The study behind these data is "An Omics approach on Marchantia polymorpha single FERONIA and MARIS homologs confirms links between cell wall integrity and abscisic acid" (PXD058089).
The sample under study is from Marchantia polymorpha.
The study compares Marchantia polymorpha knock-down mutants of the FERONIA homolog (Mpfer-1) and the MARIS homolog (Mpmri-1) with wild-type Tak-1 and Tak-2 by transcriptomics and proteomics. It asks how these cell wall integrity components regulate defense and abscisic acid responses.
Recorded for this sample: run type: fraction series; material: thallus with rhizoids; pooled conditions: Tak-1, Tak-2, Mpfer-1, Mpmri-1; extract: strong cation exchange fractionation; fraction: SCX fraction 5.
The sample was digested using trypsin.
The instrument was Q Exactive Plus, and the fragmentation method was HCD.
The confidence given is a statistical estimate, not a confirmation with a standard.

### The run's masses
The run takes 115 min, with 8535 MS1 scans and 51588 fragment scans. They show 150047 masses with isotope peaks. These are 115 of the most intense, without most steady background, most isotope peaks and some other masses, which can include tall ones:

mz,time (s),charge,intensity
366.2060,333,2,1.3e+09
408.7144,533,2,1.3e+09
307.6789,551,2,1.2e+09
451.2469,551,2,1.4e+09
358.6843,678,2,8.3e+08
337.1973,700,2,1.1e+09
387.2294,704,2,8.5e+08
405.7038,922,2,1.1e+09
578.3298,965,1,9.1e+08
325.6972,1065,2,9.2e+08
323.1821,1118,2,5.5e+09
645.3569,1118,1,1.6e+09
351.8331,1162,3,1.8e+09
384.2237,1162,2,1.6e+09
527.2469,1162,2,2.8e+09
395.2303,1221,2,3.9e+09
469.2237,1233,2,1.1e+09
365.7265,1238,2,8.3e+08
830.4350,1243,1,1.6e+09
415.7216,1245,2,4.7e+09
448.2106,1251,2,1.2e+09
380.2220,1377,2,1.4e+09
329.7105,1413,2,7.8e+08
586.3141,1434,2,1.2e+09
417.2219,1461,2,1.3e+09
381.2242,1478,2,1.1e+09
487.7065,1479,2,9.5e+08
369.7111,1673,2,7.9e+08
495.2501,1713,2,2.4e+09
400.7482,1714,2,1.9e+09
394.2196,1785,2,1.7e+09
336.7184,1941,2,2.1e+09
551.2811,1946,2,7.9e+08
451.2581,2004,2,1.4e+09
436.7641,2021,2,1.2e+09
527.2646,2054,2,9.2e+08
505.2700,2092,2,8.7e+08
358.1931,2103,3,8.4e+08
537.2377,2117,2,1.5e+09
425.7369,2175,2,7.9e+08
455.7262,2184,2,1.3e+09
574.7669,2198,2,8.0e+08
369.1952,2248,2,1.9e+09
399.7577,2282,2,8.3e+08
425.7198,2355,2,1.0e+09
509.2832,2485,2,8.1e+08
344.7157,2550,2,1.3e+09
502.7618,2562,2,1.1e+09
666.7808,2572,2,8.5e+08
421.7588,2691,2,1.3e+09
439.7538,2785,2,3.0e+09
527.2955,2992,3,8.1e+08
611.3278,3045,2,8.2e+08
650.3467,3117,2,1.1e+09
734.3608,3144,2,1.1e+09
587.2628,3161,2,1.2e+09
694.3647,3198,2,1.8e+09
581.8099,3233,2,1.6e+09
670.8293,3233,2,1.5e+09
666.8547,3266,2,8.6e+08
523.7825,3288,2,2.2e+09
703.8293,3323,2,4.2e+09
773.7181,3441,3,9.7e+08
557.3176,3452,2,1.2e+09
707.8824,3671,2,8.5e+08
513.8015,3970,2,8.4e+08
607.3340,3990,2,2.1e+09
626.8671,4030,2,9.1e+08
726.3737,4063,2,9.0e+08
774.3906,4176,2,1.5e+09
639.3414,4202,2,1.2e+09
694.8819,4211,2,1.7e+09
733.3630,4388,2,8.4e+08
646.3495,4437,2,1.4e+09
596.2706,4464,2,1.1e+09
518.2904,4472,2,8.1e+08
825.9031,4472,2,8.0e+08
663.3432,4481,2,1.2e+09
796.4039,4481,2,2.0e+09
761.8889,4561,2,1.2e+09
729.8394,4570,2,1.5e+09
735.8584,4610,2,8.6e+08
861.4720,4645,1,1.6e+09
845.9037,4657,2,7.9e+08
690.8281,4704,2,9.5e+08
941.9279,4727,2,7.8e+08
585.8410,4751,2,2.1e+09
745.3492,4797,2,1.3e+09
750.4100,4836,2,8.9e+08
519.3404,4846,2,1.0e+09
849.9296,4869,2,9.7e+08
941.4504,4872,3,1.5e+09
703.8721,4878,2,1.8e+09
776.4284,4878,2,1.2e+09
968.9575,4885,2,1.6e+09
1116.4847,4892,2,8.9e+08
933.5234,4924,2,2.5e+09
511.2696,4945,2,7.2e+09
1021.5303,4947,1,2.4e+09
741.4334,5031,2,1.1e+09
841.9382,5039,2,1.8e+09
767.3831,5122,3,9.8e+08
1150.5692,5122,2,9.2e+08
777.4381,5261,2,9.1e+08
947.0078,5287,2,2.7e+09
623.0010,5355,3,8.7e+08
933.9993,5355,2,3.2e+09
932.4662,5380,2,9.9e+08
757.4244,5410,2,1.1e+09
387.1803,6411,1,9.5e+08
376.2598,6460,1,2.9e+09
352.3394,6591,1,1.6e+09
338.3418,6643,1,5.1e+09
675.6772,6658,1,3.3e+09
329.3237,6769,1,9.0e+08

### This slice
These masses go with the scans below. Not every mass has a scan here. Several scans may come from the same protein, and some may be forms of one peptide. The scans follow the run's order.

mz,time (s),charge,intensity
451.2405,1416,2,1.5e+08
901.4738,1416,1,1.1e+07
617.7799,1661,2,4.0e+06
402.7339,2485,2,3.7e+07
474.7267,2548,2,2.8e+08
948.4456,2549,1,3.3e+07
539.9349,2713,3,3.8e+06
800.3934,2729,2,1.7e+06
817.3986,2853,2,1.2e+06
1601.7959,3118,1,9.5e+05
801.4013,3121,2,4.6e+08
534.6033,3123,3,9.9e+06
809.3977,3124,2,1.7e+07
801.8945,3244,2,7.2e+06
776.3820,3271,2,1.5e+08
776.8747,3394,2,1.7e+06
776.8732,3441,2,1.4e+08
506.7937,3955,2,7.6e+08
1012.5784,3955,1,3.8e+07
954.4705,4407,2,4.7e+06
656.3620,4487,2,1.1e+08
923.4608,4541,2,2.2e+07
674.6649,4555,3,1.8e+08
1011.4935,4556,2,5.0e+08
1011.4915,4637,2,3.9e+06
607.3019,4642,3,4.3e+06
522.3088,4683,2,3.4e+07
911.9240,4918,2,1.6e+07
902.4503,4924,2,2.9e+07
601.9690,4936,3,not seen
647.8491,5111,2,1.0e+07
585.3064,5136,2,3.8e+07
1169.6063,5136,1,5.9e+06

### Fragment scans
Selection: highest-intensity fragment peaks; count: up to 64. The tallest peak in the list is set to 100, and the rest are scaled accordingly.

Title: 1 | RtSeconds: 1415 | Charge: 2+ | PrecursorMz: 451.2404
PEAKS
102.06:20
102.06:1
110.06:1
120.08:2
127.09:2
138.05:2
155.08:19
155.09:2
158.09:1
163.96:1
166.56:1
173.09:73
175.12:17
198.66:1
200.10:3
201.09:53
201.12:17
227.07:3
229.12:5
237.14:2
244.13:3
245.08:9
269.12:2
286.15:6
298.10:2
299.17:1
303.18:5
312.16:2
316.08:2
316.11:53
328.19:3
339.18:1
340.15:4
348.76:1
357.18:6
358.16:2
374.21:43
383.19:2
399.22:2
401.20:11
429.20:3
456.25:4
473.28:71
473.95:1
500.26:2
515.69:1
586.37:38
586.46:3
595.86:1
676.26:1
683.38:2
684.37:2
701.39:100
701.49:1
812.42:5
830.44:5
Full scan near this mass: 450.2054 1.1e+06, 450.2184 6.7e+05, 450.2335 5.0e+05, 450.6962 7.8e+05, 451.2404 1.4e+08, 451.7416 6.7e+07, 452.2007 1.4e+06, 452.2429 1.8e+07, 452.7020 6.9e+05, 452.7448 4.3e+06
Putative IDs: {"AEDIVAQR": "confident, 99%"}
Source protein: peroxidase (AXG93_1847s1510, A0A176VIS0)
Assignments:
imm E 102.06
y1-17 158.09
a2 173.09
y1 175.12
internal-AQ 200.10
b2 201.09
internal-DI-28 201.12
internal-ED-18 227.07
internal-DI 229.12
y4^2+ 237.14
internal-ED 245.08
y2-17 286.15
b3-18 298.10
internal-VAQ 299.17
y2 303.18
b3 316.11
internal-DIV 328.19
y3-17 357.18
internal-EDI 358.16
y3 374.21
internal-DIVA 399.22
a4 401.20
b4 429.20
y4-17 456.25
y4 473.28
y5 586.37
y6-18 683.38
y6-17 684.37
y6 701.39
y7-18 812.42
y7 830.44

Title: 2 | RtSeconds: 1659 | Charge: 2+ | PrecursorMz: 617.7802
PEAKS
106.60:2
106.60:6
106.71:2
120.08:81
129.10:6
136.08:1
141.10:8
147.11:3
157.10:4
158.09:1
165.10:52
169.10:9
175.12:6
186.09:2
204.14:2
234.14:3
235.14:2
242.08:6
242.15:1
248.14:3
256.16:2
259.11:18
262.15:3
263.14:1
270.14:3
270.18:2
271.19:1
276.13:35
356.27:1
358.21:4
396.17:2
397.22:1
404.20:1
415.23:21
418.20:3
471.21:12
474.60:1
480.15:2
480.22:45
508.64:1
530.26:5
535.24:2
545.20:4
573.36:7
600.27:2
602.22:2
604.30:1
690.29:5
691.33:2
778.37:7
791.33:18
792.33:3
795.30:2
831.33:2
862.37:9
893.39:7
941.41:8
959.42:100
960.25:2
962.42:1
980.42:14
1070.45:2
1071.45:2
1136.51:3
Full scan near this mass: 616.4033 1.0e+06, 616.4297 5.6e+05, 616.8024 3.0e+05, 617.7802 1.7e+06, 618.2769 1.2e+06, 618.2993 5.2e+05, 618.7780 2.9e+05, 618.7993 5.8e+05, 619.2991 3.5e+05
Putative IDs: {"FQPATC[Carbamidomethyl]DGPGGK": "confident, 99%"}
Source protein: Uncharacterized protein (AXG93_1504s1410, A0A176VN70)
Assignments:
imm F 120.08
y1-18 129.10
internal-PA-28 141.10
y1 147.11
internal-PA 169.10
y2 204.14
a2 248.14
b2-17 259.11
internal-PAT 270.14
b2 276.13
y4 358.21
y8^2+ 396.17
y5 415.23
y10-18^2+ 471.21
y10^2+ 480.22
y6 530.26
y11-18^2+ 535.24
internal-PATC[Carbamidomethyl]D 545.20
internal-PATC[Carbamidomethyl]DG 602.22
y7 690.29
y8 791.33
y9 862.37
y10-18 941.41
y10 959.42
Likely co-fragmented peptide: VGVSDSSSVGGER, charge 2, m/z 618.30; its peaks: b2 157.10, y1 175.12, b3 256.16, y4 418.20, y6 604.30, y7 691.33, y8 778.37, y9 893.39, y10 980.42

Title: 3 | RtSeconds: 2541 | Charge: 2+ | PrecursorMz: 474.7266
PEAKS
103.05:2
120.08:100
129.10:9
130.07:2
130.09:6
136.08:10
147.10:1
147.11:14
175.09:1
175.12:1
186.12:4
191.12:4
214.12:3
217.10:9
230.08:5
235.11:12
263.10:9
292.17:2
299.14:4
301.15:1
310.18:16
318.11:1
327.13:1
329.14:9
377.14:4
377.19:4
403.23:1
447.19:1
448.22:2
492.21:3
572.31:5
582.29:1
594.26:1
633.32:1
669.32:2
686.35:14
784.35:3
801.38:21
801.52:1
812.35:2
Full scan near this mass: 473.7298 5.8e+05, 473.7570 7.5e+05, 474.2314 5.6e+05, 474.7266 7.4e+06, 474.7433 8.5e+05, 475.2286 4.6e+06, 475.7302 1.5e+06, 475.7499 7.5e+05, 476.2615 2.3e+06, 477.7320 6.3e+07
Putative IDs: {"FDNVYYK": "confident, 99%"}
Source protein: peroxidase (AXG93_1847s1510, A0A176VIS0)
Assignments:
imm F 120.08
y1-18 129.10
y1-17 130.09
imm Y 136.08
y1 147.11
internal-NV-28 186.12
internal-NV 214.12
internal-DN 230.08
a2 235.11
b2 263.10
y2-18 292.17
internal-YY-28 299.14
y2 310.18
internal-YY 327.13
internal-DNV 329.14
internal-DNVY 492.21
y4 572.31
y5-17 669.32
y5 686.35
y6-17 784.35
y6 801.38

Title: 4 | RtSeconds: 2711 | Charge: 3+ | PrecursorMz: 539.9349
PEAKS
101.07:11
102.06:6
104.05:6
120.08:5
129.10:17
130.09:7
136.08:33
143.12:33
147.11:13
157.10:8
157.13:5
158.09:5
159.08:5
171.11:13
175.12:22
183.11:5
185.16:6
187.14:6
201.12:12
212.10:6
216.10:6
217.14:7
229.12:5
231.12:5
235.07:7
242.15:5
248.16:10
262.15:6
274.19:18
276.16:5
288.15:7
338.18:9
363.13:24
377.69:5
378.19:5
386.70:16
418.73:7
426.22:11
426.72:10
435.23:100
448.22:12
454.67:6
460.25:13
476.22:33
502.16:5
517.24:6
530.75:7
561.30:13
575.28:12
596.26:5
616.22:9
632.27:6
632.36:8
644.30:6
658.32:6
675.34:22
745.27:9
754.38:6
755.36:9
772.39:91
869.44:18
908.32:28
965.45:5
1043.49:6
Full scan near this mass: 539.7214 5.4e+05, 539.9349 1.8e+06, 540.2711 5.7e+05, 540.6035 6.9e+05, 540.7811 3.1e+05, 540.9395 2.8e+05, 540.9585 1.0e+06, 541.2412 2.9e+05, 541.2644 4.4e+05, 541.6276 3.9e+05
Putative IDs: {"M[Oxidation]SQIVSSPPNTGEVR": "confident, 99%"}
Source protein: peroxidase (AXG93_1847s1510, A0A176VIS0)
Assignments:
imm Q 101.07
imm E 102.06
imm M 104.05
y1-17 158.09
internal-TG 159.08
y1 175.12
internal-EV-28 201.12
internal-PN 212.10
internal-SQ 216.10
internal-EV 229.12
b2 235.07
internal-QI 242.15
y2 274.19
b3 363.13
y7-18^2+ 377.69
y7-17^2+ 378.19
y7^2+ 386.70
y8-18^2+ 426.22
y8-17^2+ 426.72
y8^2+ 435.23
a4 448.22
y4 460.25
b4 476.22
y5 561.30
b5 575.28
internal-PPNTGE 596.26
b6-18 644.30
y6-17 658.32
y6 675.34
y7-18 754.38
y7 772.39
y8 869.44

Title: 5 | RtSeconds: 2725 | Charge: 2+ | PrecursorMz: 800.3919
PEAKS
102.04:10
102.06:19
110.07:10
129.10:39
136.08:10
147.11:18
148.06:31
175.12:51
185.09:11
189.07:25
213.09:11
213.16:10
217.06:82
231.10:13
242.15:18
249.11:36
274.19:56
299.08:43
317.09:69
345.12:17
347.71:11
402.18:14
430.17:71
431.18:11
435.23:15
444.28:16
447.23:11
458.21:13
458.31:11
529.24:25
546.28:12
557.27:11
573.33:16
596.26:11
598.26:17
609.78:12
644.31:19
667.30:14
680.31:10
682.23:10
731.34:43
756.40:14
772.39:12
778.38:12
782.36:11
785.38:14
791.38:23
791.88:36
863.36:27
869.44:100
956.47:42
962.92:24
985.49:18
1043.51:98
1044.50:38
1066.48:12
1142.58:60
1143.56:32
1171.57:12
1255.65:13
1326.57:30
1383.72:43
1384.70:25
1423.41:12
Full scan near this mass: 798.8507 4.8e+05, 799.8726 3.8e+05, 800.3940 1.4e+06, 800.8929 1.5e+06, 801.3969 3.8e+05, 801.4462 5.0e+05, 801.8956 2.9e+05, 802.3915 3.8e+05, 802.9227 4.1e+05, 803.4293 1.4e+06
Relative to scan 4, this peptide measures about 18.01 Da lighter. The peaks in common include scan 4's y1, y2, y7, y8 and y8^2+. Shifted by that mass: scan 4's b2 to 217.06, b3 to 345.12, b4 to 458.21, b5 to 557.27.
Putative IDs: {"M[Oxidation]S[Dehydrated]QIVSSPPNTGEVR": "fairly confident, 90%"}
Source protein: peroxidase (AXG93_1847s1510, A0A176VIS0)
Assignments:
imm E 102.06
y1 175.12
internal-SP 185.09
a2 189.07
internal-IV 213.16
b2 217.06
internal-QI 242.15
y2 274.19
b3 345.12
y8^2+ 435.23
b4 458.21
b5 557.27
b6 644.31
b7 731.34
y7 772.39
precursor-18^2+ 791.38
precursor-17^2+ 791.88
y8 869.44
y9 956.47
y10 1043.51
y11 1142.58
y13 1383.72

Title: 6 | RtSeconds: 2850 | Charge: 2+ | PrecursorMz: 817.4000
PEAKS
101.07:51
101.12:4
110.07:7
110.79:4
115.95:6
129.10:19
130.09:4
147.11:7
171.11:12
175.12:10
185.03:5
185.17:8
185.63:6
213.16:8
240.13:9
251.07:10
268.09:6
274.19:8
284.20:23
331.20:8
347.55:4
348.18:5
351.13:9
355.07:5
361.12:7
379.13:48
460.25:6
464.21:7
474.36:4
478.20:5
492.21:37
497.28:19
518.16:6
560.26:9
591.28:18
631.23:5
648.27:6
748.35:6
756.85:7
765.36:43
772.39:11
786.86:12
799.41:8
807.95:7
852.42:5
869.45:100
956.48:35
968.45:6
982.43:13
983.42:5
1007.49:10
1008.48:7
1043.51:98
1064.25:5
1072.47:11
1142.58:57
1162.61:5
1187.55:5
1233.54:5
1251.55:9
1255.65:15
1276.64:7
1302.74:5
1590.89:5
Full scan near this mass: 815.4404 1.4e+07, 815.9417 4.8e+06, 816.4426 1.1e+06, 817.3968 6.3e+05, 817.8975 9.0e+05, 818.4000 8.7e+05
Relative to scan 4, the neutral mass is about 16.00 Da heavier. Shared peaks include scan 4's y1, y2, y4 and y8. Moved by the same mass: that scan's b2 to 251.07, b3 to 379.13, b4 to 492.21, b5 to 591.28.
Putative IDs: {"M[Dioxidation]SQIVSSPPNTGEVR": "fairly confident, 85%"}
Source protein: peroxidase (AXG93_1847s1510, A0A176VIS0)
Assignments:
imm Q 101.07
y1 175.12
internal-IV-28 185.17
internal-IV 213.16
b2 251.07
y2 274.19
a3 351.13
b3-18 361.12
b3 379.13
y4 460.25
a4 464.21
b4 492.21
b5 591.28
y8-17 852.42
y8 869.45
y9 956.48
y10 1043.51
y11 1142.58

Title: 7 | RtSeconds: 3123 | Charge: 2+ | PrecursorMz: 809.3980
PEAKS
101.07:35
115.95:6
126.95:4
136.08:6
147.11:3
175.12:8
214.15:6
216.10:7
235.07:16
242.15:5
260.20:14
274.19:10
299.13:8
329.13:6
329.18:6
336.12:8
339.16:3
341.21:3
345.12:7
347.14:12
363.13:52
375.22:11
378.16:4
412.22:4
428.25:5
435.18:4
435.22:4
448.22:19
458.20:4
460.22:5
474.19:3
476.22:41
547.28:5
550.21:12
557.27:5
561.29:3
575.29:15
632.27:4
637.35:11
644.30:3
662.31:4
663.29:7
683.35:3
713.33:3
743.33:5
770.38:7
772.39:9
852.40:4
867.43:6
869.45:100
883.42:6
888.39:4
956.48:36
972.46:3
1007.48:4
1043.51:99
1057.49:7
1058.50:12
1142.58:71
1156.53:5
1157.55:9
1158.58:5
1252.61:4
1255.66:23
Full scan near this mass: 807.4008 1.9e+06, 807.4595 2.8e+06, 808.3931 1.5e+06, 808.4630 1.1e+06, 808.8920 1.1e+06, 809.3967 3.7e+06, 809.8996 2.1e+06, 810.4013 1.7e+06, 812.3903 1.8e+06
The same neutral mass as scan 4, at another charge, but 7 min later. The peaks in common include scan 4's b4, b5, y1, y2, y5, y7, y8 and y8^2+.
Putative IDs: {"M[Oxidation]SQIVSSPPNTGEVR": "confident, 99%"}
Source protein: peroxidase (AXG93_1847s1510, A0A176VIS0)
Assignments:
imm Q 101.07
y1 175.12
internal-QI-28 214.15
internal-SQ 216.10
b2 235.07
internal-QI 242.15
y2 274.19
b3-64 299.13
internal-SQI 329.18
b3-18 345.12
b3 363.13
b4-64 412.22
y8^2+ 435.22
a4 448.22
b4-18 458.20
b4 476.22
y5 561.29
b5 575.29
y13-18^2+ 683.35
y7 772.39
y8 869.45
y9 956.48
y10 1043.51
b10 1057.49
y11 1142.58
y12 1255.66

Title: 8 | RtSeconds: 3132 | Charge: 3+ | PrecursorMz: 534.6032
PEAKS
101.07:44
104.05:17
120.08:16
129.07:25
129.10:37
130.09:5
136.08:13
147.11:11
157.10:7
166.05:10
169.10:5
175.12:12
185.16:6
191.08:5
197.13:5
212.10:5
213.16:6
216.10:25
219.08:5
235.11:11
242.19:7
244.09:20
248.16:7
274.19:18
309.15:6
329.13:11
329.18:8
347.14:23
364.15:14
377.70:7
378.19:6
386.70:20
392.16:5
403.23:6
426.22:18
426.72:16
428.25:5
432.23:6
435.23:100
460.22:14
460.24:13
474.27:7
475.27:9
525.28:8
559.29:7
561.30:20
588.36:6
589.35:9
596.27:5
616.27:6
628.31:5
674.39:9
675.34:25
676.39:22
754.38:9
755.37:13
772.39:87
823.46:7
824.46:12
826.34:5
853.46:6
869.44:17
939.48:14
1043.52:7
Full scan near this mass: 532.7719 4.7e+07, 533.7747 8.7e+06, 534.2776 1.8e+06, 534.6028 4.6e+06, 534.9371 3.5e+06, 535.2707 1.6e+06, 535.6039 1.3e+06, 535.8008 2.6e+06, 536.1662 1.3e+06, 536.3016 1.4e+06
Compared with scan 7, the neutral mass is about 15.99 Da lighter. Shared peaks include that scan's y1, y2, y5, y7, y8, y8^2+ and y10. Moved by the same mass: that scan's b2 to 219.08, b3 to 347.14, b4 to 460.22, b5 to 559.29.
Putative IDs: {"MSQIVSSPPNTGEVR": "confident, 99%"}
Source protein: peroxidase (AXG93_1847s1510, A0A176VIS0)
Assignments:
imm Q 101.07
imm M 104.05
y1 175.12
internal-IV-28 185.16
a2 191.08
internal-PN 212.10
internal-IV 213.16
internal-SQ 216.10
b2 219.08
y2 274.19
internal-PPN 309.15
b3-18 329.13
internal-SQI 329.18
b3 347.14
y7-18^2+ 377.70
y7-17^2+ 378.19
y7^2+ 386.70
y3 403.23
y8-18^2+ 426.22
y8-17^2+ 426.72
internal-SQIV 428.25
a4 432.23
y8^2+ 435.23
b4 460.22
b5 559.29
y5 561.30
internal-PPNTGE 596.27
b6-18 628.31
y6 675.34
y7-18 754.38
y7-17 755.37
y7 772.39
y8 869.44
y10 1043.52

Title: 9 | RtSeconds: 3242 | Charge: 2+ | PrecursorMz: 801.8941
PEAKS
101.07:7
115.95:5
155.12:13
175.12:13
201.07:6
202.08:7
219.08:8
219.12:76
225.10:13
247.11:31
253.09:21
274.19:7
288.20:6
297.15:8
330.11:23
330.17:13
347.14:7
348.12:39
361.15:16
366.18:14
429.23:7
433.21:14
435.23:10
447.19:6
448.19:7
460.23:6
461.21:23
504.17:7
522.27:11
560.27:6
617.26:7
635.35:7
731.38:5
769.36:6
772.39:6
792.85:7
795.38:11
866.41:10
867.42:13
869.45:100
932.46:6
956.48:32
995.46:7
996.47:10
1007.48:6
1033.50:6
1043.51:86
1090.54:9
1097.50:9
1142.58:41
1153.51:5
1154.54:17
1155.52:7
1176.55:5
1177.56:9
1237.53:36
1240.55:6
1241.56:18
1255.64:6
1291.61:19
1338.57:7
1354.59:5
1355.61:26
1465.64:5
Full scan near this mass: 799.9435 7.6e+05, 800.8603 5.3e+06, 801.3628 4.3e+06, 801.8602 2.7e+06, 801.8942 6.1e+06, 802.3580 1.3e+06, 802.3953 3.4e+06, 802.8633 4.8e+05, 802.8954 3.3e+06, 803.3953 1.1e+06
Against scan 8, this peptide measures about 0.99 Da heavier. Shared peaks include scan 8's b2, y1, y2, y7, y8, y8^2+ and y10. Moved by the same mass: that scan's b3 to 348.12, b4 to 461.21, b5 to 560.27.
Putative IDs: {"MSQ[Deamidated]IVSSPPNTGEVR": "confident, 99%"}
Source protein: peroxidase (AXG93_1847s1510, A0A176VIS0)
Assignments:
y1 175.12
b2-18 201.07
b2 219.08
y2 274.19
b3-18 330.11
internal-SQ[Deamidated]I 330.17
b3 348.12
internal-SQ[Deamidated]IV 429.23
a4 433.21
y8^2+ 435.23
b4 461.21
b5 560.27
y7 772.39
y8 869.45
y9 956.48
y10 1043.51
y11 1142.58

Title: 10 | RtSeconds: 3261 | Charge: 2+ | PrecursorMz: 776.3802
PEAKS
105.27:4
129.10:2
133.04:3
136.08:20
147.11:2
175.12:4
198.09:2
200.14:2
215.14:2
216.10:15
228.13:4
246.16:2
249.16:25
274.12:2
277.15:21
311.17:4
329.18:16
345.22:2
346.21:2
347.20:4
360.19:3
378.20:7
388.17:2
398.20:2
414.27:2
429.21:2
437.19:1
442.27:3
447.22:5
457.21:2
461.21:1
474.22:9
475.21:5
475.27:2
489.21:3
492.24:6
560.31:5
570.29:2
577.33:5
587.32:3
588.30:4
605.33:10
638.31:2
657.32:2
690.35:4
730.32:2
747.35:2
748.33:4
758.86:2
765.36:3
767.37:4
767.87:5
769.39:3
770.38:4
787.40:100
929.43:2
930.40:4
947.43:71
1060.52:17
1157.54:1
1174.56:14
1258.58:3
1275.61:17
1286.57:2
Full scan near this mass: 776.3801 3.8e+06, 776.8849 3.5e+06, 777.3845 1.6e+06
Putative IDs: {"YLTNLC[Carbamidomethyl]PTNGATAR": "confident, 99%"}
Source protein: peroxidase (AXG93_1847s1510, A0A176VIS0)
Assignments:
imm C(cam) 133.04
imm Y 136.08
y1 175.12
internal-TN-18 198.09
internal-NL-28 200.14
internal-LT 215.14
internal-TN 216.10
internal-NL 228.13
y2 246.16
a2 249.16
internal-LC[Carbamidomethyl] 274.12
b2 277.15
internal-LTN-18 311.17
internal-LTN 329.18
y3 347.20
b3-18 360.19
b3 378.20
internal-NLC[Carbamidomethyl] 388.17
internal-LTNL 442.27
y9^2+ 474.22
internal-TNLC[Carbamidomethyl] 489.21
b4 492.24
a5 577.33
b5-18 587.32
b5-17 588.30
b5 605.33
y12^2+ 638.31
y7 690.35
b6-18 747.35
b6-17 748.33
b6 765.36
precursor-18^2+ 767.37
precursor-17^2+ 767.87
y8-18 769.39
y8-17 770.38
y8 787.40
y9-18 929.43
y9-17 930.40
y9 947.43
y10 1060.52
y11-17 1157.54
y11 1174.56
y12-17 1258.58
y12 1275.61

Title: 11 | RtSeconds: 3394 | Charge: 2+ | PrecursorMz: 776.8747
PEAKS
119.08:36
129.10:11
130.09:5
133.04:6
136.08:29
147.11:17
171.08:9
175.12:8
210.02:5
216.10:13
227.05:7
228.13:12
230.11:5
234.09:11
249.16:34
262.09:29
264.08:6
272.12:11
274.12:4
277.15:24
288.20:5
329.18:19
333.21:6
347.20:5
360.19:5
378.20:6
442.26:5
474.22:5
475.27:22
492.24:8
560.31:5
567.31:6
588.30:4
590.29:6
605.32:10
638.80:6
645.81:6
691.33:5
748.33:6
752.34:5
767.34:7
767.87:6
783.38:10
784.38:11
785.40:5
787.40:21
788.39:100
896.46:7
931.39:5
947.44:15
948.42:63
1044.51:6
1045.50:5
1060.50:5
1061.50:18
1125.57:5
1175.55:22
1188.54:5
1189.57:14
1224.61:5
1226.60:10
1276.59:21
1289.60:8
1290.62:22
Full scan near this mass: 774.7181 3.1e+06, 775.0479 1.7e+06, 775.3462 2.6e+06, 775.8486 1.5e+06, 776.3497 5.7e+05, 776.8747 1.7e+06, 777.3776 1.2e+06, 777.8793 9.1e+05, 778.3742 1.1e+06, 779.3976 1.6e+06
Relative to scan 10, the neutral mass is about 0.99 Da heavier. Recurring here: that scan's b2, b3, b4, b5, y1 and y3. Moved by the same mass: that scan's y7 to 691.33, y8 to 788.39, y9 to 948.42, y10 to 1061.50, y11 to 1175.55.
Putative IDs: {"YLTNLC[Carbamidomethyl]PTN[Deamidated]GATAR": "confident, 99%"}
Source protein: peroxidase (AXG93_1847s1510, A0A176VIS0)
Assignments:
imm C(cam) 133.04
imm Y 136.08
y1 175.12
internal-TN 216.10
internal-NL 228.13
internal-GAT 230.11
a2 249.16
internal-LC[Carbamidomethyl] 274.12
b2 277.15
internal-LTN 329.18
y3 347.20
b3-18 360.19
b3 378.20
internal-LTNL 442.26
y5 475.27
b4 492.24
b5-17 588.30
y6 590.29
b5 605.32
y12^2+ 638.80
y7 691.33
b6-17 748.33
precursor-18^2+ 767.87
y8 788.39
y9-17 931.39
y9 948.42
y10 1061.50
y11 1175.55
b11-18 1188.54
y12 1276.59

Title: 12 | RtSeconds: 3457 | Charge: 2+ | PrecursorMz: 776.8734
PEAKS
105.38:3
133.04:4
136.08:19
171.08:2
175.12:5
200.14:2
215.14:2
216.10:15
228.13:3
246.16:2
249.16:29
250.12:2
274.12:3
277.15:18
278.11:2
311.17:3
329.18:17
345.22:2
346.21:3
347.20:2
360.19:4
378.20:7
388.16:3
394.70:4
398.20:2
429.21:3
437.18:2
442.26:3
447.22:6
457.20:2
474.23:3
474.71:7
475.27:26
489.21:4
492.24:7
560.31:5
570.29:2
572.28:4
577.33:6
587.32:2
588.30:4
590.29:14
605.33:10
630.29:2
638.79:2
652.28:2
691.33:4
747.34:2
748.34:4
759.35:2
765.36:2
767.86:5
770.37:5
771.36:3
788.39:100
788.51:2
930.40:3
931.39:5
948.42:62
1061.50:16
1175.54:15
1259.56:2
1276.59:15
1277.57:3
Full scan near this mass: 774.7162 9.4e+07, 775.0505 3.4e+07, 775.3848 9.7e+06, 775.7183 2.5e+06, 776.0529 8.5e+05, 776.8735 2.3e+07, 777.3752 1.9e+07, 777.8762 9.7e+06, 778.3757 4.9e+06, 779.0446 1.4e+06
Same precursor as scan 11. The peaks in common include that scan's y6, y7, y8, y9, y10, y11, y12 and y12^2+.
Putative IDs: {"YLTNLC[Carbamidomethyl]PTN[Deamidated]GATAR": "confident, 99%"}
Source protein: peroxidase (AXG93_1847s1510, A0A176VIS0)
Assignments:
imm C(cam) 133.04
imm Y 136.08
y1 175.12
internal-NL-28 200.14
internal-LT 215.14
internal-TN 216.10
internal-NL 228.13
y2 246.16
a2 249.16
internal-LC[Carbamidomethyl] 274.12
b2 277.15
internal-LTN-18 311.17
internal-LTN 329.18
y3 347.20
b3-18 360.19
b3 378.20
internal-NLC[Carbamidomethyl] 388.16
y8^2+ 394.70
internal-LTNL 442.26
b4-18 474.23
y9^2+ 474.71
internal-TNLC[Carbamidomethyl] 489.21
b4 492.24
y6-18 572.28
a5 577.33
b5-18 587.32
b5-17 588.30
y6 590.29
b5 605.33
y12-17^2+ 630.29
y12^2+ 638.79
y7 691.33
b6-18 747.34
b6-17 748.34
b6 765.36
precursor-18^2+ 767.86
y8-18 770.37
y8-17 771.36
y8 788.39
y9-18 930.40
y9-17 931.39
y9 948.42
y10 1061.50
y11 1175.54
y12-17 1259.56
y12 1276.59

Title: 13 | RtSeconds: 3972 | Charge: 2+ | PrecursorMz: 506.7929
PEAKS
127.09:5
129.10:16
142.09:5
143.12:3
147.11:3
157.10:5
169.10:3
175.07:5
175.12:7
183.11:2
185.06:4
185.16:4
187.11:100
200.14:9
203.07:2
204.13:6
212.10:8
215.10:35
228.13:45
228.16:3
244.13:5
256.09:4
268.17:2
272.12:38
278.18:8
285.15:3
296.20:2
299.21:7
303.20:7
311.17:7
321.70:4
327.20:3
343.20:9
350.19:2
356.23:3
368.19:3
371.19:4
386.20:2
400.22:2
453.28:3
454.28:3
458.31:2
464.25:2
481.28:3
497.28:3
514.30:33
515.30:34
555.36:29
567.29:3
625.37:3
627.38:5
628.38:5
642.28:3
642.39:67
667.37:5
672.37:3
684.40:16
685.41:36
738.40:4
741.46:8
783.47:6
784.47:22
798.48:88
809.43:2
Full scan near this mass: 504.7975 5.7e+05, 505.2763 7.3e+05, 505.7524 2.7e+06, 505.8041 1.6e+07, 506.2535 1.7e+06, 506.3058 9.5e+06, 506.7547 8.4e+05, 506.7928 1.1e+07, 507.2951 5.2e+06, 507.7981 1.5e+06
Putative IDs: {"DVGVSPGLLR": "confident, 99%"}
Source protein: peroxidase (AXG93_1847s1510, A0A176VIS0)
Assignments:
internal-VG-28 129.10
internal-VG 157.10
y1 175.12
a2 187.11
b2 215.10
a3 244.13
internal-PGL 268.17
b3 272.12
y5^2+ 278.18
y6^2+ 321.70
a4 343.20
b4 371.19
y4 458.31
y5 555.36
y6-17 625.37
y6 642.39
y7 741.46
y8 798.48
Likely co-fragmented peptide: GGIVGLPNVGK, charge 2, m/z 505.80; its peaks: y1 147.11, y2 204.13, b3 228.13, y3 303.20, b4 327.20, y5 514.30, y6 627.38, y7 684.40, y8 783.47

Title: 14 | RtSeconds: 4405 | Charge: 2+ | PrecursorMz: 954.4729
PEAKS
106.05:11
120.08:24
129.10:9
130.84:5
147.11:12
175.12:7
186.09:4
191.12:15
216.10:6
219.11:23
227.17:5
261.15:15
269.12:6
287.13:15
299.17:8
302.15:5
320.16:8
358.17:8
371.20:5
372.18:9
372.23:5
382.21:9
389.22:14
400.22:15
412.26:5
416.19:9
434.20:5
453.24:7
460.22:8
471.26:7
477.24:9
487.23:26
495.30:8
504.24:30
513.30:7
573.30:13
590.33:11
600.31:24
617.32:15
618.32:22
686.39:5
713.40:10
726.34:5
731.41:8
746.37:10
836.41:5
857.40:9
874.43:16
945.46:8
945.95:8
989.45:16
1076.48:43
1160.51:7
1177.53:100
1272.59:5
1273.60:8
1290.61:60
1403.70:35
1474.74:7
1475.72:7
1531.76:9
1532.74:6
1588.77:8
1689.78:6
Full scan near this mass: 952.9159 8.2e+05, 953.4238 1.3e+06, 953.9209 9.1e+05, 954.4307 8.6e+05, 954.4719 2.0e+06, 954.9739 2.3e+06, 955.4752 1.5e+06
Putative IDs: {"FATGGALLTSDQELDQNK": "confident, 99%"}
Source protein: peroxidase (AXG93_1847s1510, A0A176VIS0)
Assignments:
imm F 120.08
y1-18 129.10
y1 147.11
internal-GGA 186.09
a2 191.12
internal-TGG 216.10
b2 219.11
internal-LL 227.17
y2 261.15
internal-ATGG 287.13
internal-GGAL 299.17
b3-18 302.15
b3 320.16
y3-18 371.20
y3-17 372.18
y3 389.22
b5-18 416.19
b5 434.20
b6-18 487.23
y4 504.24
a7 590.33
b7-18 600.31
y5 617.32
b7 618.32
b8-18 713.40
b8 731.41
y6 746.37
y16-18^2+ 836.41
y7-17 857.40
y7 874.43
precursor-18^2+ 945.46
precursor-17^2+ 945.95
y8 989.45
y9 1076.48
y10-17 1160.51
y10 1177.53
b13-18 1273.60
y11 1290.61
y12 1403.70
y13 1474.74
y14 1531.76
y15 1588.77

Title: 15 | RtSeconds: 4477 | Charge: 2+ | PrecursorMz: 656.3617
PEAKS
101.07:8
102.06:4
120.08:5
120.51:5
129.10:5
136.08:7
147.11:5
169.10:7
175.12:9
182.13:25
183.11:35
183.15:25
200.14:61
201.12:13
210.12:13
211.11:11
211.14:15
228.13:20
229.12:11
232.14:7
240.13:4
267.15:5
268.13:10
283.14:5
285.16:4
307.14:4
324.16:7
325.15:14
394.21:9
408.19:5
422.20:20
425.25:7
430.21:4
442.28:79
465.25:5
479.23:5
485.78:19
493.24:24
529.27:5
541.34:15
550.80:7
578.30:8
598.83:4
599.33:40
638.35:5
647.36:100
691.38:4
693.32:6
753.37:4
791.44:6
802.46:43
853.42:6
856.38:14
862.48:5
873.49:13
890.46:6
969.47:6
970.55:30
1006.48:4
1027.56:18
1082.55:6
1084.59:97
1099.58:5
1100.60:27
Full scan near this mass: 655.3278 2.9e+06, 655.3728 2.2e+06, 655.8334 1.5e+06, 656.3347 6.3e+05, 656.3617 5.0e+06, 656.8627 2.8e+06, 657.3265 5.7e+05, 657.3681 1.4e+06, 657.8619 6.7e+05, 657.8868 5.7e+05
Putative IDs: {"QVGGPAFNVPLGR": "confident, 99%"}
Source protein: peroxidase (AXG93_1847s1510, A0A176VIS0)
Assignments:
a1 101.07
imm F 120.08
internal-PA 169.10
y1 175.12
internal-PL-28 183.15
a2 200.14
b2-18 210.12
b2-17 211.11
internal-PL 211.14
b2 228.13
y2 232.14
b3-18 267.15
b3-17 268.13
internal-GGPA 283.14
b3 285.16
b4-17 325.15
b5-17 422.20
y4-17 425.25
internal-PAFN 430.21
y4 442.28
y9^2+ 485.78
b6-17 493.24
internal-PAFNV 529.27
y5 541.34
y6-17 638.35
precursor-18^2+ 647.36
b8-18 753.37
y7 802.46
b9-17 853.42
y8 873.49
y9 970.55
y10 1027.56
y11 1084.59

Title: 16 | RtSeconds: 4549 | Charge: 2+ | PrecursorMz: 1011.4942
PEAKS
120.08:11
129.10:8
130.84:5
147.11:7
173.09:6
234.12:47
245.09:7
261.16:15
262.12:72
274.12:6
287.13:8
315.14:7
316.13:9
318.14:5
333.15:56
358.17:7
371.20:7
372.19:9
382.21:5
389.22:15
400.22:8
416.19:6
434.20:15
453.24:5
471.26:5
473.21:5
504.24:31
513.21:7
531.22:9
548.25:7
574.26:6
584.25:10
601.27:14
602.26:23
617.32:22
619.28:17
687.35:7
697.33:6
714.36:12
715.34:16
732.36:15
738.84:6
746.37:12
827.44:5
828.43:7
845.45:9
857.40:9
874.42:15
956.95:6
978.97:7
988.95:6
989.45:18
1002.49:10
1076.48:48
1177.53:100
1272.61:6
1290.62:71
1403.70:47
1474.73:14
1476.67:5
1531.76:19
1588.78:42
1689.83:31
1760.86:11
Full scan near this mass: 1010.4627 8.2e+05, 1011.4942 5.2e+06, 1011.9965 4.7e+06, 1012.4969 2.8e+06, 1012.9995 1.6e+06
Relative to scan 14, the neutral mass is about 114.04 Da heavier. Shared peaks include scan 14's y8, y9, y10, y11, y12, y13, y14 and y15. Shifted by that mass: that scan's b2 to 333.15 (b3 here), b3 to 434.20 (b4 here), b5 to 548.25 (b6 here), b7 to 732.36 (b8 here), b8 to 845.45 (b9 here).
Putative IDs: {"NFATGGALLTSDQELDQNK": "confident, 99%"}
Source protein: peroxidase (AXG93_1847s1510, A0A176VIS0)
Assignments:
imm F 120.08
y1-18 129.10
y1 147.11
internal-AT 173.09
a2 234.12
b2-17 245.09
y2 261.16
b2 262.12
internal-ATGG 287.13
b3-18 315.14
b3-17 316.13
b3 333.15
y3-18 371.20
y3-17 372.19
y3 389.22
b4-18 416.19
b4 434.20
b5-18 473.21
y4 504.24
b6-17 531.22
b6 548.25
b7-18 601.27
b7-17 602.26
y5 617.32
b7 619.28
b8-18 714.36
b8-17 715.34
b8 732.36
y6 746.37
b9-18 827.44
b9-17 828.43
b9 845.45
y7-17 857.40
y7 874.42
y8 989.45
precursor-18^2+ 1002.49
y9 1076.48
y10 1177.53
y11-18 1272.61
y11 1290.62
y12 1403.70
y13 1474.73
y14 1531.76
y15 1588.78
y16 1689.83
y17 1760.86

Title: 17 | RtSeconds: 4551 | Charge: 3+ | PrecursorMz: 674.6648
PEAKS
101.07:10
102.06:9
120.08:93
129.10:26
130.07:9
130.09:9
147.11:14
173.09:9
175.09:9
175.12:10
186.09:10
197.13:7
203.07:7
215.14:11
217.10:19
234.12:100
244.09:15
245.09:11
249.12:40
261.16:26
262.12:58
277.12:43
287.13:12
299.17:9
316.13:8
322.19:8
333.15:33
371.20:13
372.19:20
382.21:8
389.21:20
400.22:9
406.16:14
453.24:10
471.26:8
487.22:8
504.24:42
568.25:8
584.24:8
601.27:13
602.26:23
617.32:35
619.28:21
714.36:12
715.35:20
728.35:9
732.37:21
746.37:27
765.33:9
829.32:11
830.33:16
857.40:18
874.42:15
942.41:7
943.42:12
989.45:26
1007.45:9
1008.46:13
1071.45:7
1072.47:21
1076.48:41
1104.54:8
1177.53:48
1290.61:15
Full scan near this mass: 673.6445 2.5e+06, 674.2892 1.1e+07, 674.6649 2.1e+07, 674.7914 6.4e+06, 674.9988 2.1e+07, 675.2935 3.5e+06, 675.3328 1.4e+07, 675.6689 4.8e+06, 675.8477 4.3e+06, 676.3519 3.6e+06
The same neutral mass as scan 16, in a different charge state and at about the same time. The peaks in common include scan 16's y4, y5, y6, y7, y8, y9, y10 and y11.
Putative IDs: {"NFATGGALLTSDQELDQNK": "confident, 99%"}
Source protein: peroxidase (AXG93_1847s1510, A0A176VIS0)
Assignments:
imm Q 101.07
imm E 102.06
imm F 120.08
y1-18 129.10
y1-17 130.09
y1 147.11
internal-AT 173.09
internal-GGA 186.09
internal-LT-18 197.13
internal-SD 203.07
internal-LT 215.14
a2 234.12
internal-DQ 244.09
b2-17 245.09
y2 261.16
b2 262.12
internal-ATGG 287.13
internal-GGAL 299.17
b3-17 316.13
b3 333.15
y3-18 371.20
y3-17 372.19
y3 389.21
y4-17 487.22
y4 504.24
b7-18 601.27
b7-17 602.26
y5 617.32
b7 619.28
b8-18 714.36
y6-18 728.35
b8 732.37
y6 746.37
y7-17 857.40
y7 874.42
y8 989.45
y9 1076.48
y10 1177.53
y11 1290.61

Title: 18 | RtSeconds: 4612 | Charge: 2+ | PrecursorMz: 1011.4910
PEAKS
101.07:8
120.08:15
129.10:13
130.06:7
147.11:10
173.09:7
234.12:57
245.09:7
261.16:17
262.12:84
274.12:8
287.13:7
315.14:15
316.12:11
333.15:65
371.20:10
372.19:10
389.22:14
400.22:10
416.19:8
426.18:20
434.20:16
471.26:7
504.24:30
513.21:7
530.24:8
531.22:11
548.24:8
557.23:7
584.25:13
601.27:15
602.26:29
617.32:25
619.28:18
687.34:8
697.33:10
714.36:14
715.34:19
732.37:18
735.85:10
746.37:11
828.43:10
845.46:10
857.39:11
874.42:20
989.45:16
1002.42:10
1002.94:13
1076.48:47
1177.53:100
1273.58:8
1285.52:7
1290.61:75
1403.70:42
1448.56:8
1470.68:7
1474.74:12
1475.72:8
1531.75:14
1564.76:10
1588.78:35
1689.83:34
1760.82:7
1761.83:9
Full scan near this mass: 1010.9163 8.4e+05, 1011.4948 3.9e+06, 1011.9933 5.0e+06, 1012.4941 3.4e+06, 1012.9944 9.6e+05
Same neutral mass as scan 17, at another charge. The peaks in common include scan 17's y4, y5, y6, y7, y8, y9, y10 and y11.
Putative IDs: {"NFATGGALLTSDQELDQNK": "confident, 99%"}
Source protein: peroxidase (AXG93_1847s1510, A0A176VIS0)
Assignments:
imm Q 101.07
imm F 120.08
y1-18 129.10
y1 147.11
internal-AT 173.09
a2 234.12
b2-17 245.09
y2 261.16
b2 262.12
internal-ATGG 287.13
b3-18 315.14
b3-17 316.12
b3 333.15
y3-18 371.20
y3-17 372.19
b4-18 416.19
b4 434.20
y4 504.24
b6-18 530.24
b6-17 531.22
b6 548.24
b7-18 601.27
b7-17 602.26
y5 617.32
b7 619.28
b8-18 714.36
b8-17 715.34
b8 732.37
y6 746.37
b9-17 828.43
b9 845.46
y7-17 857.39
y7 874.42
y8 989.45
y9 1076.48
y10 1177.53
y11-17 1273.58
y11 1290.61
y12 1403.70
y13 1474.74
y14 1531.75
y15 1588.78
y16 1689.83
b17 1761.83

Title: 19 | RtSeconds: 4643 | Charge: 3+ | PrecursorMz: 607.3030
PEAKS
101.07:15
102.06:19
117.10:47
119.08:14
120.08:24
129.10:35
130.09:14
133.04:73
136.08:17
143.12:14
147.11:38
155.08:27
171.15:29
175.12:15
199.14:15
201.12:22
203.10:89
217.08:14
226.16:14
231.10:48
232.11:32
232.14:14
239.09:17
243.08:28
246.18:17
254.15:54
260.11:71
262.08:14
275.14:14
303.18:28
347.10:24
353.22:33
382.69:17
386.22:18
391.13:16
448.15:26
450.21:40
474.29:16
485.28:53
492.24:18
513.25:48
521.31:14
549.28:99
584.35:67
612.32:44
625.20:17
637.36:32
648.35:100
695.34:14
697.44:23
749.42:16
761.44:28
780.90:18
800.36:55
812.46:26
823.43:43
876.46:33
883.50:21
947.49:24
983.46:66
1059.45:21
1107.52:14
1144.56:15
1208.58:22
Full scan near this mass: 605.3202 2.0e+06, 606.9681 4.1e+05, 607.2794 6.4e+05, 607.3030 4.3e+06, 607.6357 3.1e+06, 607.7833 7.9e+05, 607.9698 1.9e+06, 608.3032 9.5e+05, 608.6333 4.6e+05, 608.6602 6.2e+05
Putative IDs: {"VC[Carbamidomethyl]PGVVTC[Carbamidomethyl]ADIVVM[Oxidation]AGR": "confident, 99%"}
Source protein: peroxidase (AXG93_1847s1510, A0A176VIS0)
Assignments:
imm C(cam) 133.04
y1 175.12
a2 232.11
y2 232.14
internal-PGV 254.15
b2 260.11
y5^2+ 275.14
y3 303.18
internal-C[Carbamidomethyl]AD 347.10
internal-PGVV 353.22
y4-64 386.22
internal-TC[Carbamidomethyl]AD 448.15
y4 450.21
y5-64 485.28
b5 513.25
y5 549.28
y6-64 584.35
b6 612.32
y6 648.35
y7-64 697.44
y7 761.44
y15^2+ 780.90
y8-64 812.46
y8 876.46
y9-64 883.50
y9 947.49
b10 1059.45
y10 1107.52
y11 1208.58

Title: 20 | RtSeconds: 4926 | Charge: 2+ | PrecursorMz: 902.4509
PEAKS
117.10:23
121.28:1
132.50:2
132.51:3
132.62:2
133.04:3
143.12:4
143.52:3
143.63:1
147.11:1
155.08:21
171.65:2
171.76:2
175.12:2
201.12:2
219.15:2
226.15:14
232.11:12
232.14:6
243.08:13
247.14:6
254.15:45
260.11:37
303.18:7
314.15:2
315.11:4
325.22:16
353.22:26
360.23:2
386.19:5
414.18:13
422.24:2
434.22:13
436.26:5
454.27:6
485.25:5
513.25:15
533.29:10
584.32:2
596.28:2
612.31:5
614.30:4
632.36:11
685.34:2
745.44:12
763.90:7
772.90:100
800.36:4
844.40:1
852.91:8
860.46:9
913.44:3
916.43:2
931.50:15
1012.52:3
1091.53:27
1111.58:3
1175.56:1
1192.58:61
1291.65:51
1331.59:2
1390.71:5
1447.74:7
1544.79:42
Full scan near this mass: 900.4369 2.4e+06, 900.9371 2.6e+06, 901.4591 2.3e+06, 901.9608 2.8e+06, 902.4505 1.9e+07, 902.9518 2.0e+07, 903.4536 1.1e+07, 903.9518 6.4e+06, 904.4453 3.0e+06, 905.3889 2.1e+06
Compared with scan 19, the neutral mass is about 16.00 Da lighter. Shared peaks include that scan's b2, b5, b6, y1, y2 and y3. Shifted by that mass: that scan's y4 to 434.22, y5 to 533.29, y6 to 632.36, y7 to 745.44, y8 to 860.46.
Putative IDs: {"VC[Carbamidomethyl]PGVVTC[Carbamidomethyl]ADIVVMAGR": "confident, 99%"}
Source protein: peroxidase (AXG93_1847s1510, A0A176VIS0)
Assignments:
imm C(cam) 133.04
internal-PG 155.08
y1 175.12
internal-VT 201.12
a2 232.11
y2 232.14
internal-PGV 254.15
b2 260.11
y3 303.18
internal-C[Carbamidomethyl]PG 315.11
internal-PGVV 353.22
a4 386.19
b4 414.18
y4 434.22
internal-PGVVT 454.27
a5 485.25
b5 513.25
y5 533.29
a6 584.32
b6 612.31
internal-PGVVTC[Carbamidomethyl] 614.30
y6 632.36
y7 745.44
y15-18^2+ 763.90
y15^2+ 772.90
y16-17^2+ 844.40
y16^2+ 852.91
y8 860.46
y9 931.50
y10 1091.53
y11-17 1175.56
y11 1192.58
y12 1291.65
y13 1390.71
y14 1447.74
y15 1544.79

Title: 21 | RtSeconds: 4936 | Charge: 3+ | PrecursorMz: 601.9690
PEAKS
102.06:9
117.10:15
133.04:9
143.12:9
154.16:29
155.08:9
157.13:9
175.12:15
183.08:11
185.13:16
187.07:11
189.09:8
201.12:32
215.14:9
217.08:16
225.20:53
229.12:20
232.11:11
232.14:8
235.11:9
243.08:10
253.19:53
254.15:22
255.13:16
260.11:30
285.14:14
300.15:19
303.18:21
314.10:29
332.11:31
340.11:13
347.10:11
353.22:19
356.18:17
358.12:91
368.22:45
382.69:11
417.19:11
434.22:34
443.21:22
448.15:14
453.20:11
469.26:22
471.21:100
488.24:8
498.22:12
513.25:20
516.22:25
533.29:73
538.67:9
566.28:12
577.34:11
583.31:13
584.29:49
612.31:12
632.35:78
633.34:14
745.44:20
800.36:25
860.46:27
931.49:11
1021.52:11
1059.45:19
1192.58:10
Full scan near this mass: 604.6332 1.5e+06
Same neutral mass as scan 20, at another charge and at about the same time. The peaks in common include that scan's y3, y4, y5, y6, y7, y8, y9 and y11.
Putative IDs: {"VC[Carbamidomethyl]PGVVTC[Carbamidomethyl]ADIVVMAGR": "confident, 99%"}
Source protein: peroxidase (AXG93_1847s1510, A0A176VIS0)
Assignments:
imm C(cam) 133.04
y1 175.12
a2 232.11
y2 232.14
internal-PGV 254.15
b2 260.11
internal-ADI 300.15
y3 303.18
internal-C[Carbamidomethyl]AD 347.10
internal-PGVV 353.22
y4-17 417.19
y4 434.22
internal-TC[Carbamidomethyl]AD 448.15
b5 513.25
y5 533.29
b6 612.31
y6 632.35
y7 745.44
y8 860.46
y9 931.49
b10 1059.45
y11 1192.58

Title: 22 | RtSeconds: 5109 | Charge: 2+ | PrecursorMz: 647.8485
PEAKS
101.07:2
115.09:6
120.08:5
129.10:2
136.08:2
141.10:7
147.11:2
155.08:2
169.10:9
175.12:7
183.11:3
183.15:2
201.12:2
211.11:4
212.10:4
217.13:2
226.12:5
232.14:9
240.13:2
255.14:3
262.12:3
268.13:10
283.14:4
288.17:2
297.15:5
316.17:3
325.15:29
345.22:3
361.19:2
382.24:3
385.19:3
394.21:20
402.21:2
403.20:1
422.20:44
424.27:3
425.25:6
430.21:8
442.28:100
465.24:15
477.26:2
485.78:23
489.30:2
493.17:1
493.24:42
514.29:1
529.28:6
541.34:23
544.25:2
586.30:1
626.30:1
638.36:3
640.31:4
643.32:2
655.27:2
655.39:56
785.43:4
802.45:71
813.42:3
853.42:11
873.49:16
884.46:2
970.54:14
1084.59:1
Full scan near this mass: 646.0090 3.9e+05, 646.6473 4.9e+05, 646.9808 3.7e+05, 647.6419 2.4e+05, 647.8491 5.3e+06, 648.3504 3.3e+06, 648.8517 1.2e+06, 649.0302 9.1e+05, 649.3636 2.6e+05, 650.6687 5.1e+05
Against scan 15, this peptide measures about 17.03 Da lighter. The peaks in common include scan 15's y2, y4, y5, y7, y8, y9, y9^2+ and y11. Moved by the same mass: scan 15's b2 to 211.11, b3 to 268.13.
Putative IDs: {"[Gln->pyro-Glu]-QVGGPAFNVPLGR": "confident, 99%"}
Source protein: peroxidase (AXG93_1847s1510, A0A176VIS0)
Assignments:
imm Q 101.07
imm F 120.08
internal-PA-28 141.10
internal-GP 155.08
internal-PA 169.10
y1 175.12
a2 183.11
b2 211.11
internal-GGP 212.10
internal-GPA 226.12
y2 232.14
a3 240.13
internal-FN 262.12
b3 268.13
internal-GGPA 283.14
a4 297.15
internal-PAF 316.17
b4 325.15
y3 345.22
internal-FNV 361.19
a5 394.21
b5 422.20
y4-18 424.27
y4-17 425.25
internal-PAFN 430.21
y4 442.28
a6 465.24
y9-17^2+ 477.26
y9^2+ 485.78
b6 493.24
y10^2+ 514.29
internal-PAFNV 529.28
y5 541.34
y6-17 638.36
b7 640.31
y6 655.39
y7-17 785.43
y7 802.45
b9 853.42
y8 873.49
y9 970.54
y11 1084.59

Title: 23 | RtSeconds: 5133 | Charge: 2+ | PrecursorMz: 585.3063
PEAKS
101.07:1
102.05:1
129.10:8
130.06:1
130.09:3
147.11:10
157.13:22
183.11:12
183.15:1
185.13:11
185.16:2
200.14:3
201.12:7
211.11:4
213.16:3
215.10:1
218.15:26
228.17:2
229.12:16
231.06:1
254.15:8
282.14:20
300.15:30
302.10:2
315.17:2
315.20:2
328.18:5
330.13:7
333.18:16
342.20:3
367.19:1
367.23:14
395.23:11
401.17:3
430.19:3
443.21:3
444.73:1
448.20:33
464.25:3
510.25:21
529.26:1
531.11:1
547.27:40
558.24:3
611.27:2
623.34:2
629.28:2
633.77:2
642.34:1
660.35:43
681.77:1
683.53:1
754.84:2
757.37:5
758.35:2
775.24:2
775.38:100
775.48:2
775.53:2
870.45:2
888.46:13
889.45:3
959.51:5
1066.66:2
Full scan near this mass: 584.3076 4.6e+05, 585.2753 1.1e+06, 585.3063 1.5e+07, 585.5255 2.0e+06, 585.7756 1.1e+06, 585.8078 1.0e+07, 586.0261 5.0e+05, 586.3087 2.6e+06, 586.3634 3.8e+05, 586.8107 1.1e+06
Putative IDs: {"[Gln->pyro-Glu]-QVALDLVDDAK": "confident, 99%"}
Source protein: peroxidase (AXG93_1847s1510, A0A176VIS0)
Assignments:
imm Q 101.07
y1-18 129.10
y1-17 130.09
y1 147.11
internal-AL-28 157.13
a2 183.11
internal-AL 185.13
internal-LV-28 185.16
y2-18 200.14
y2-17 201.12
b2 211.11
internal-LV 213.16
internal-VD 215.10
y2 218.15
internal-LD 229.12
internal-DD 231.06
a3 254.15
b3 282.14
internal-ALD 300.15
internal-DDA 302.10
y3-18 315.17
internal-DLV 328.18
internal-VDD 330.13
y3 333.18
internal-LDL 342.20
a4 367.23
b4 395.23
internal-VDDA 401.17
y4-18 430.19
internal-DLVD 443.21
y8^2+ 444.73
y4 448.20
b5 510.25
y5-18 529.26
y5 547.27
b6 623.34
y6-18 642.34
y6 660.35
y7-18 757.37
y7-17 758.35
y7 775.38
y8-18 870.45
y8 888.46

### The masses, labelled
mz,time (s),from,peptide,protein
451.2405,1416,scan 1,AEDIVAQR,peroxidase (A0A176VIS0)
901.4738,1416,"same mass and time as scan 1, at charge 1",AEDIVAQR,peroxidase (A0A176VIS0)
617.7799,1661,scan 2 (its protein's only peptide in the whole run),FQPATC[Carbamidomethyl]DGPGGK,Uncharacterized protein (A0A176VN70) (rests on one peptide)
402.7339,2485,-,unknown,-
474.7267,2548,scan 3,FDNVYYK,peroxidase (A0A176VIS0)
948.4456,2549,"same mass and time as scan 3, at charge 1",FDNVYYK,peroxidase (A0A176VIS0)
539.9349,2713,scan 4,M[Oxidation]SQIVSSPPNTGEVR,peroxidase (A0A176VIS0)
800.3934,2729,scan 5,M[Oxidation]S[Dehydrated]QIVSSPPNTGEVR,peroxidase (A0A176VIS0)
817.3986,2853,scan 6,M[Dioxidation]SQIVSSPPNTGEVR,peroxidase (A0A176VIS0)
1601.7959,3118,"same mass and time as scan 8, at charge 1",MSQIVSSPPNTGEVR,peroxidase (A0A176VIS0)
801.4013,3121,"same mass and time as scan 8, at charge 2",MSQIVSSPPNTGEVR,peroxidase (A0A176VIS0)
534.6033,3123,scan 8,MSQIVSSPPNTGEVR,peroxidase (A0A176VIS0)
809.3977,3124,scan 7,M[Oxidation]SQIVSSPPNTGEVR,peroxidase (A0A176VIS0)
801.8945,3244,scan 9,MSQ[Deamidated]IVSSPPNTGEVR,peroxidase (A0A176VIS0)
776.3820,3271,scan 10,YLTNLC[Carbamidomethyl]PTNGATAR,peroxidase (A0A176VIS0)
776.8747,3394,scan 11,YLTNLC[Carbamidomethyl]PTN[Deamidated]GATAR,peroxidase (A0A176VIS0)
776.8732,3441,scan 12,YLTNLC[Carbamidomethyl]PTN[Deamidated]GATAR,peroxidase (A0A176VIS0)
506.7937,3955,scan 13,DVGVSPGLLR,peroxidase (A0A176VIS0)
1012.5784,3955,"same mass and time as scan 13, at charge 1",DVGVSPGLLR,peroxidase (A0A176VIS0)
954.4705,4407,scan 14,FATGGALLTSDQELDQNK,peroxidase (A0A176VIS0)
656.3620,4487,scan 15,QVGGPAFNVPLGR,peroxidase (A0A176VIS0)
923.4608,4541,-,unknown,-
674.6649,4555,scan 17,NFATGGALLTSDQELDQNK,peroxidase (A0A176VIS0)
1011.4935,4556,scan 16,NFATGGALLTSDQELDQNK,peroxidase (A0A176VIS0)
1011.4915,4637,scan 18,NFATGGALLTSDQELDQNK,peroxidase (A0A176VIS0)
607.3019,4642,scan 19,VC[Carbamidomethyl]PGVVTC[Carbamidomethyl]ADIVVM[Oxidation]AGR,peroxidase (A0A176VIS0)
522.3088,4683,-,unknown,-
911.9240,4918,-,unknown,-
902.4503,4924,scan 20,VC[Carbamidomethyl]PGVVTC[Carbamidomethyl]ADIVVMAGR,peroxidase (A0A176VIS0)
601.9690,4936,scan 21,VC[Carbamidomethyl]PGVVTC[Carbamidomethyl]ADIVVMAGR,peroxidase (A0A176VIS0)
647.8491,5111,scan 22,[Gln->pyro-Glu]-QVGGPAFNVPLGR,peroxidase (A0A176VIS0)
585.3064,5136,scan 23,[Gln->pyro-Glu]-QVALDLVDDAK,peroxidase (A0A176VIS0)
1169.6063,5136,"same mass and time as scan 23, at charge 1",[Gln->pyro-Glu]-QVALDLVDDAK,peroxidase (A0A176VIS0)

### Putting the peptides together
- Scans 1, 3, 4, 5, 6, 7, 8, 9, 10, 11, 12, 13, 14, 15, 16, 17, 18, 19, 20, 21, 22 and 23: 10 peptides of peroxidase (AXG93_1847s1510, A0A176VIS0). These scans cover residues 152-159, 167-176, 237-247, 253-269, 274-286, 359-372, 383-408 and 435-449 of its 481 residues.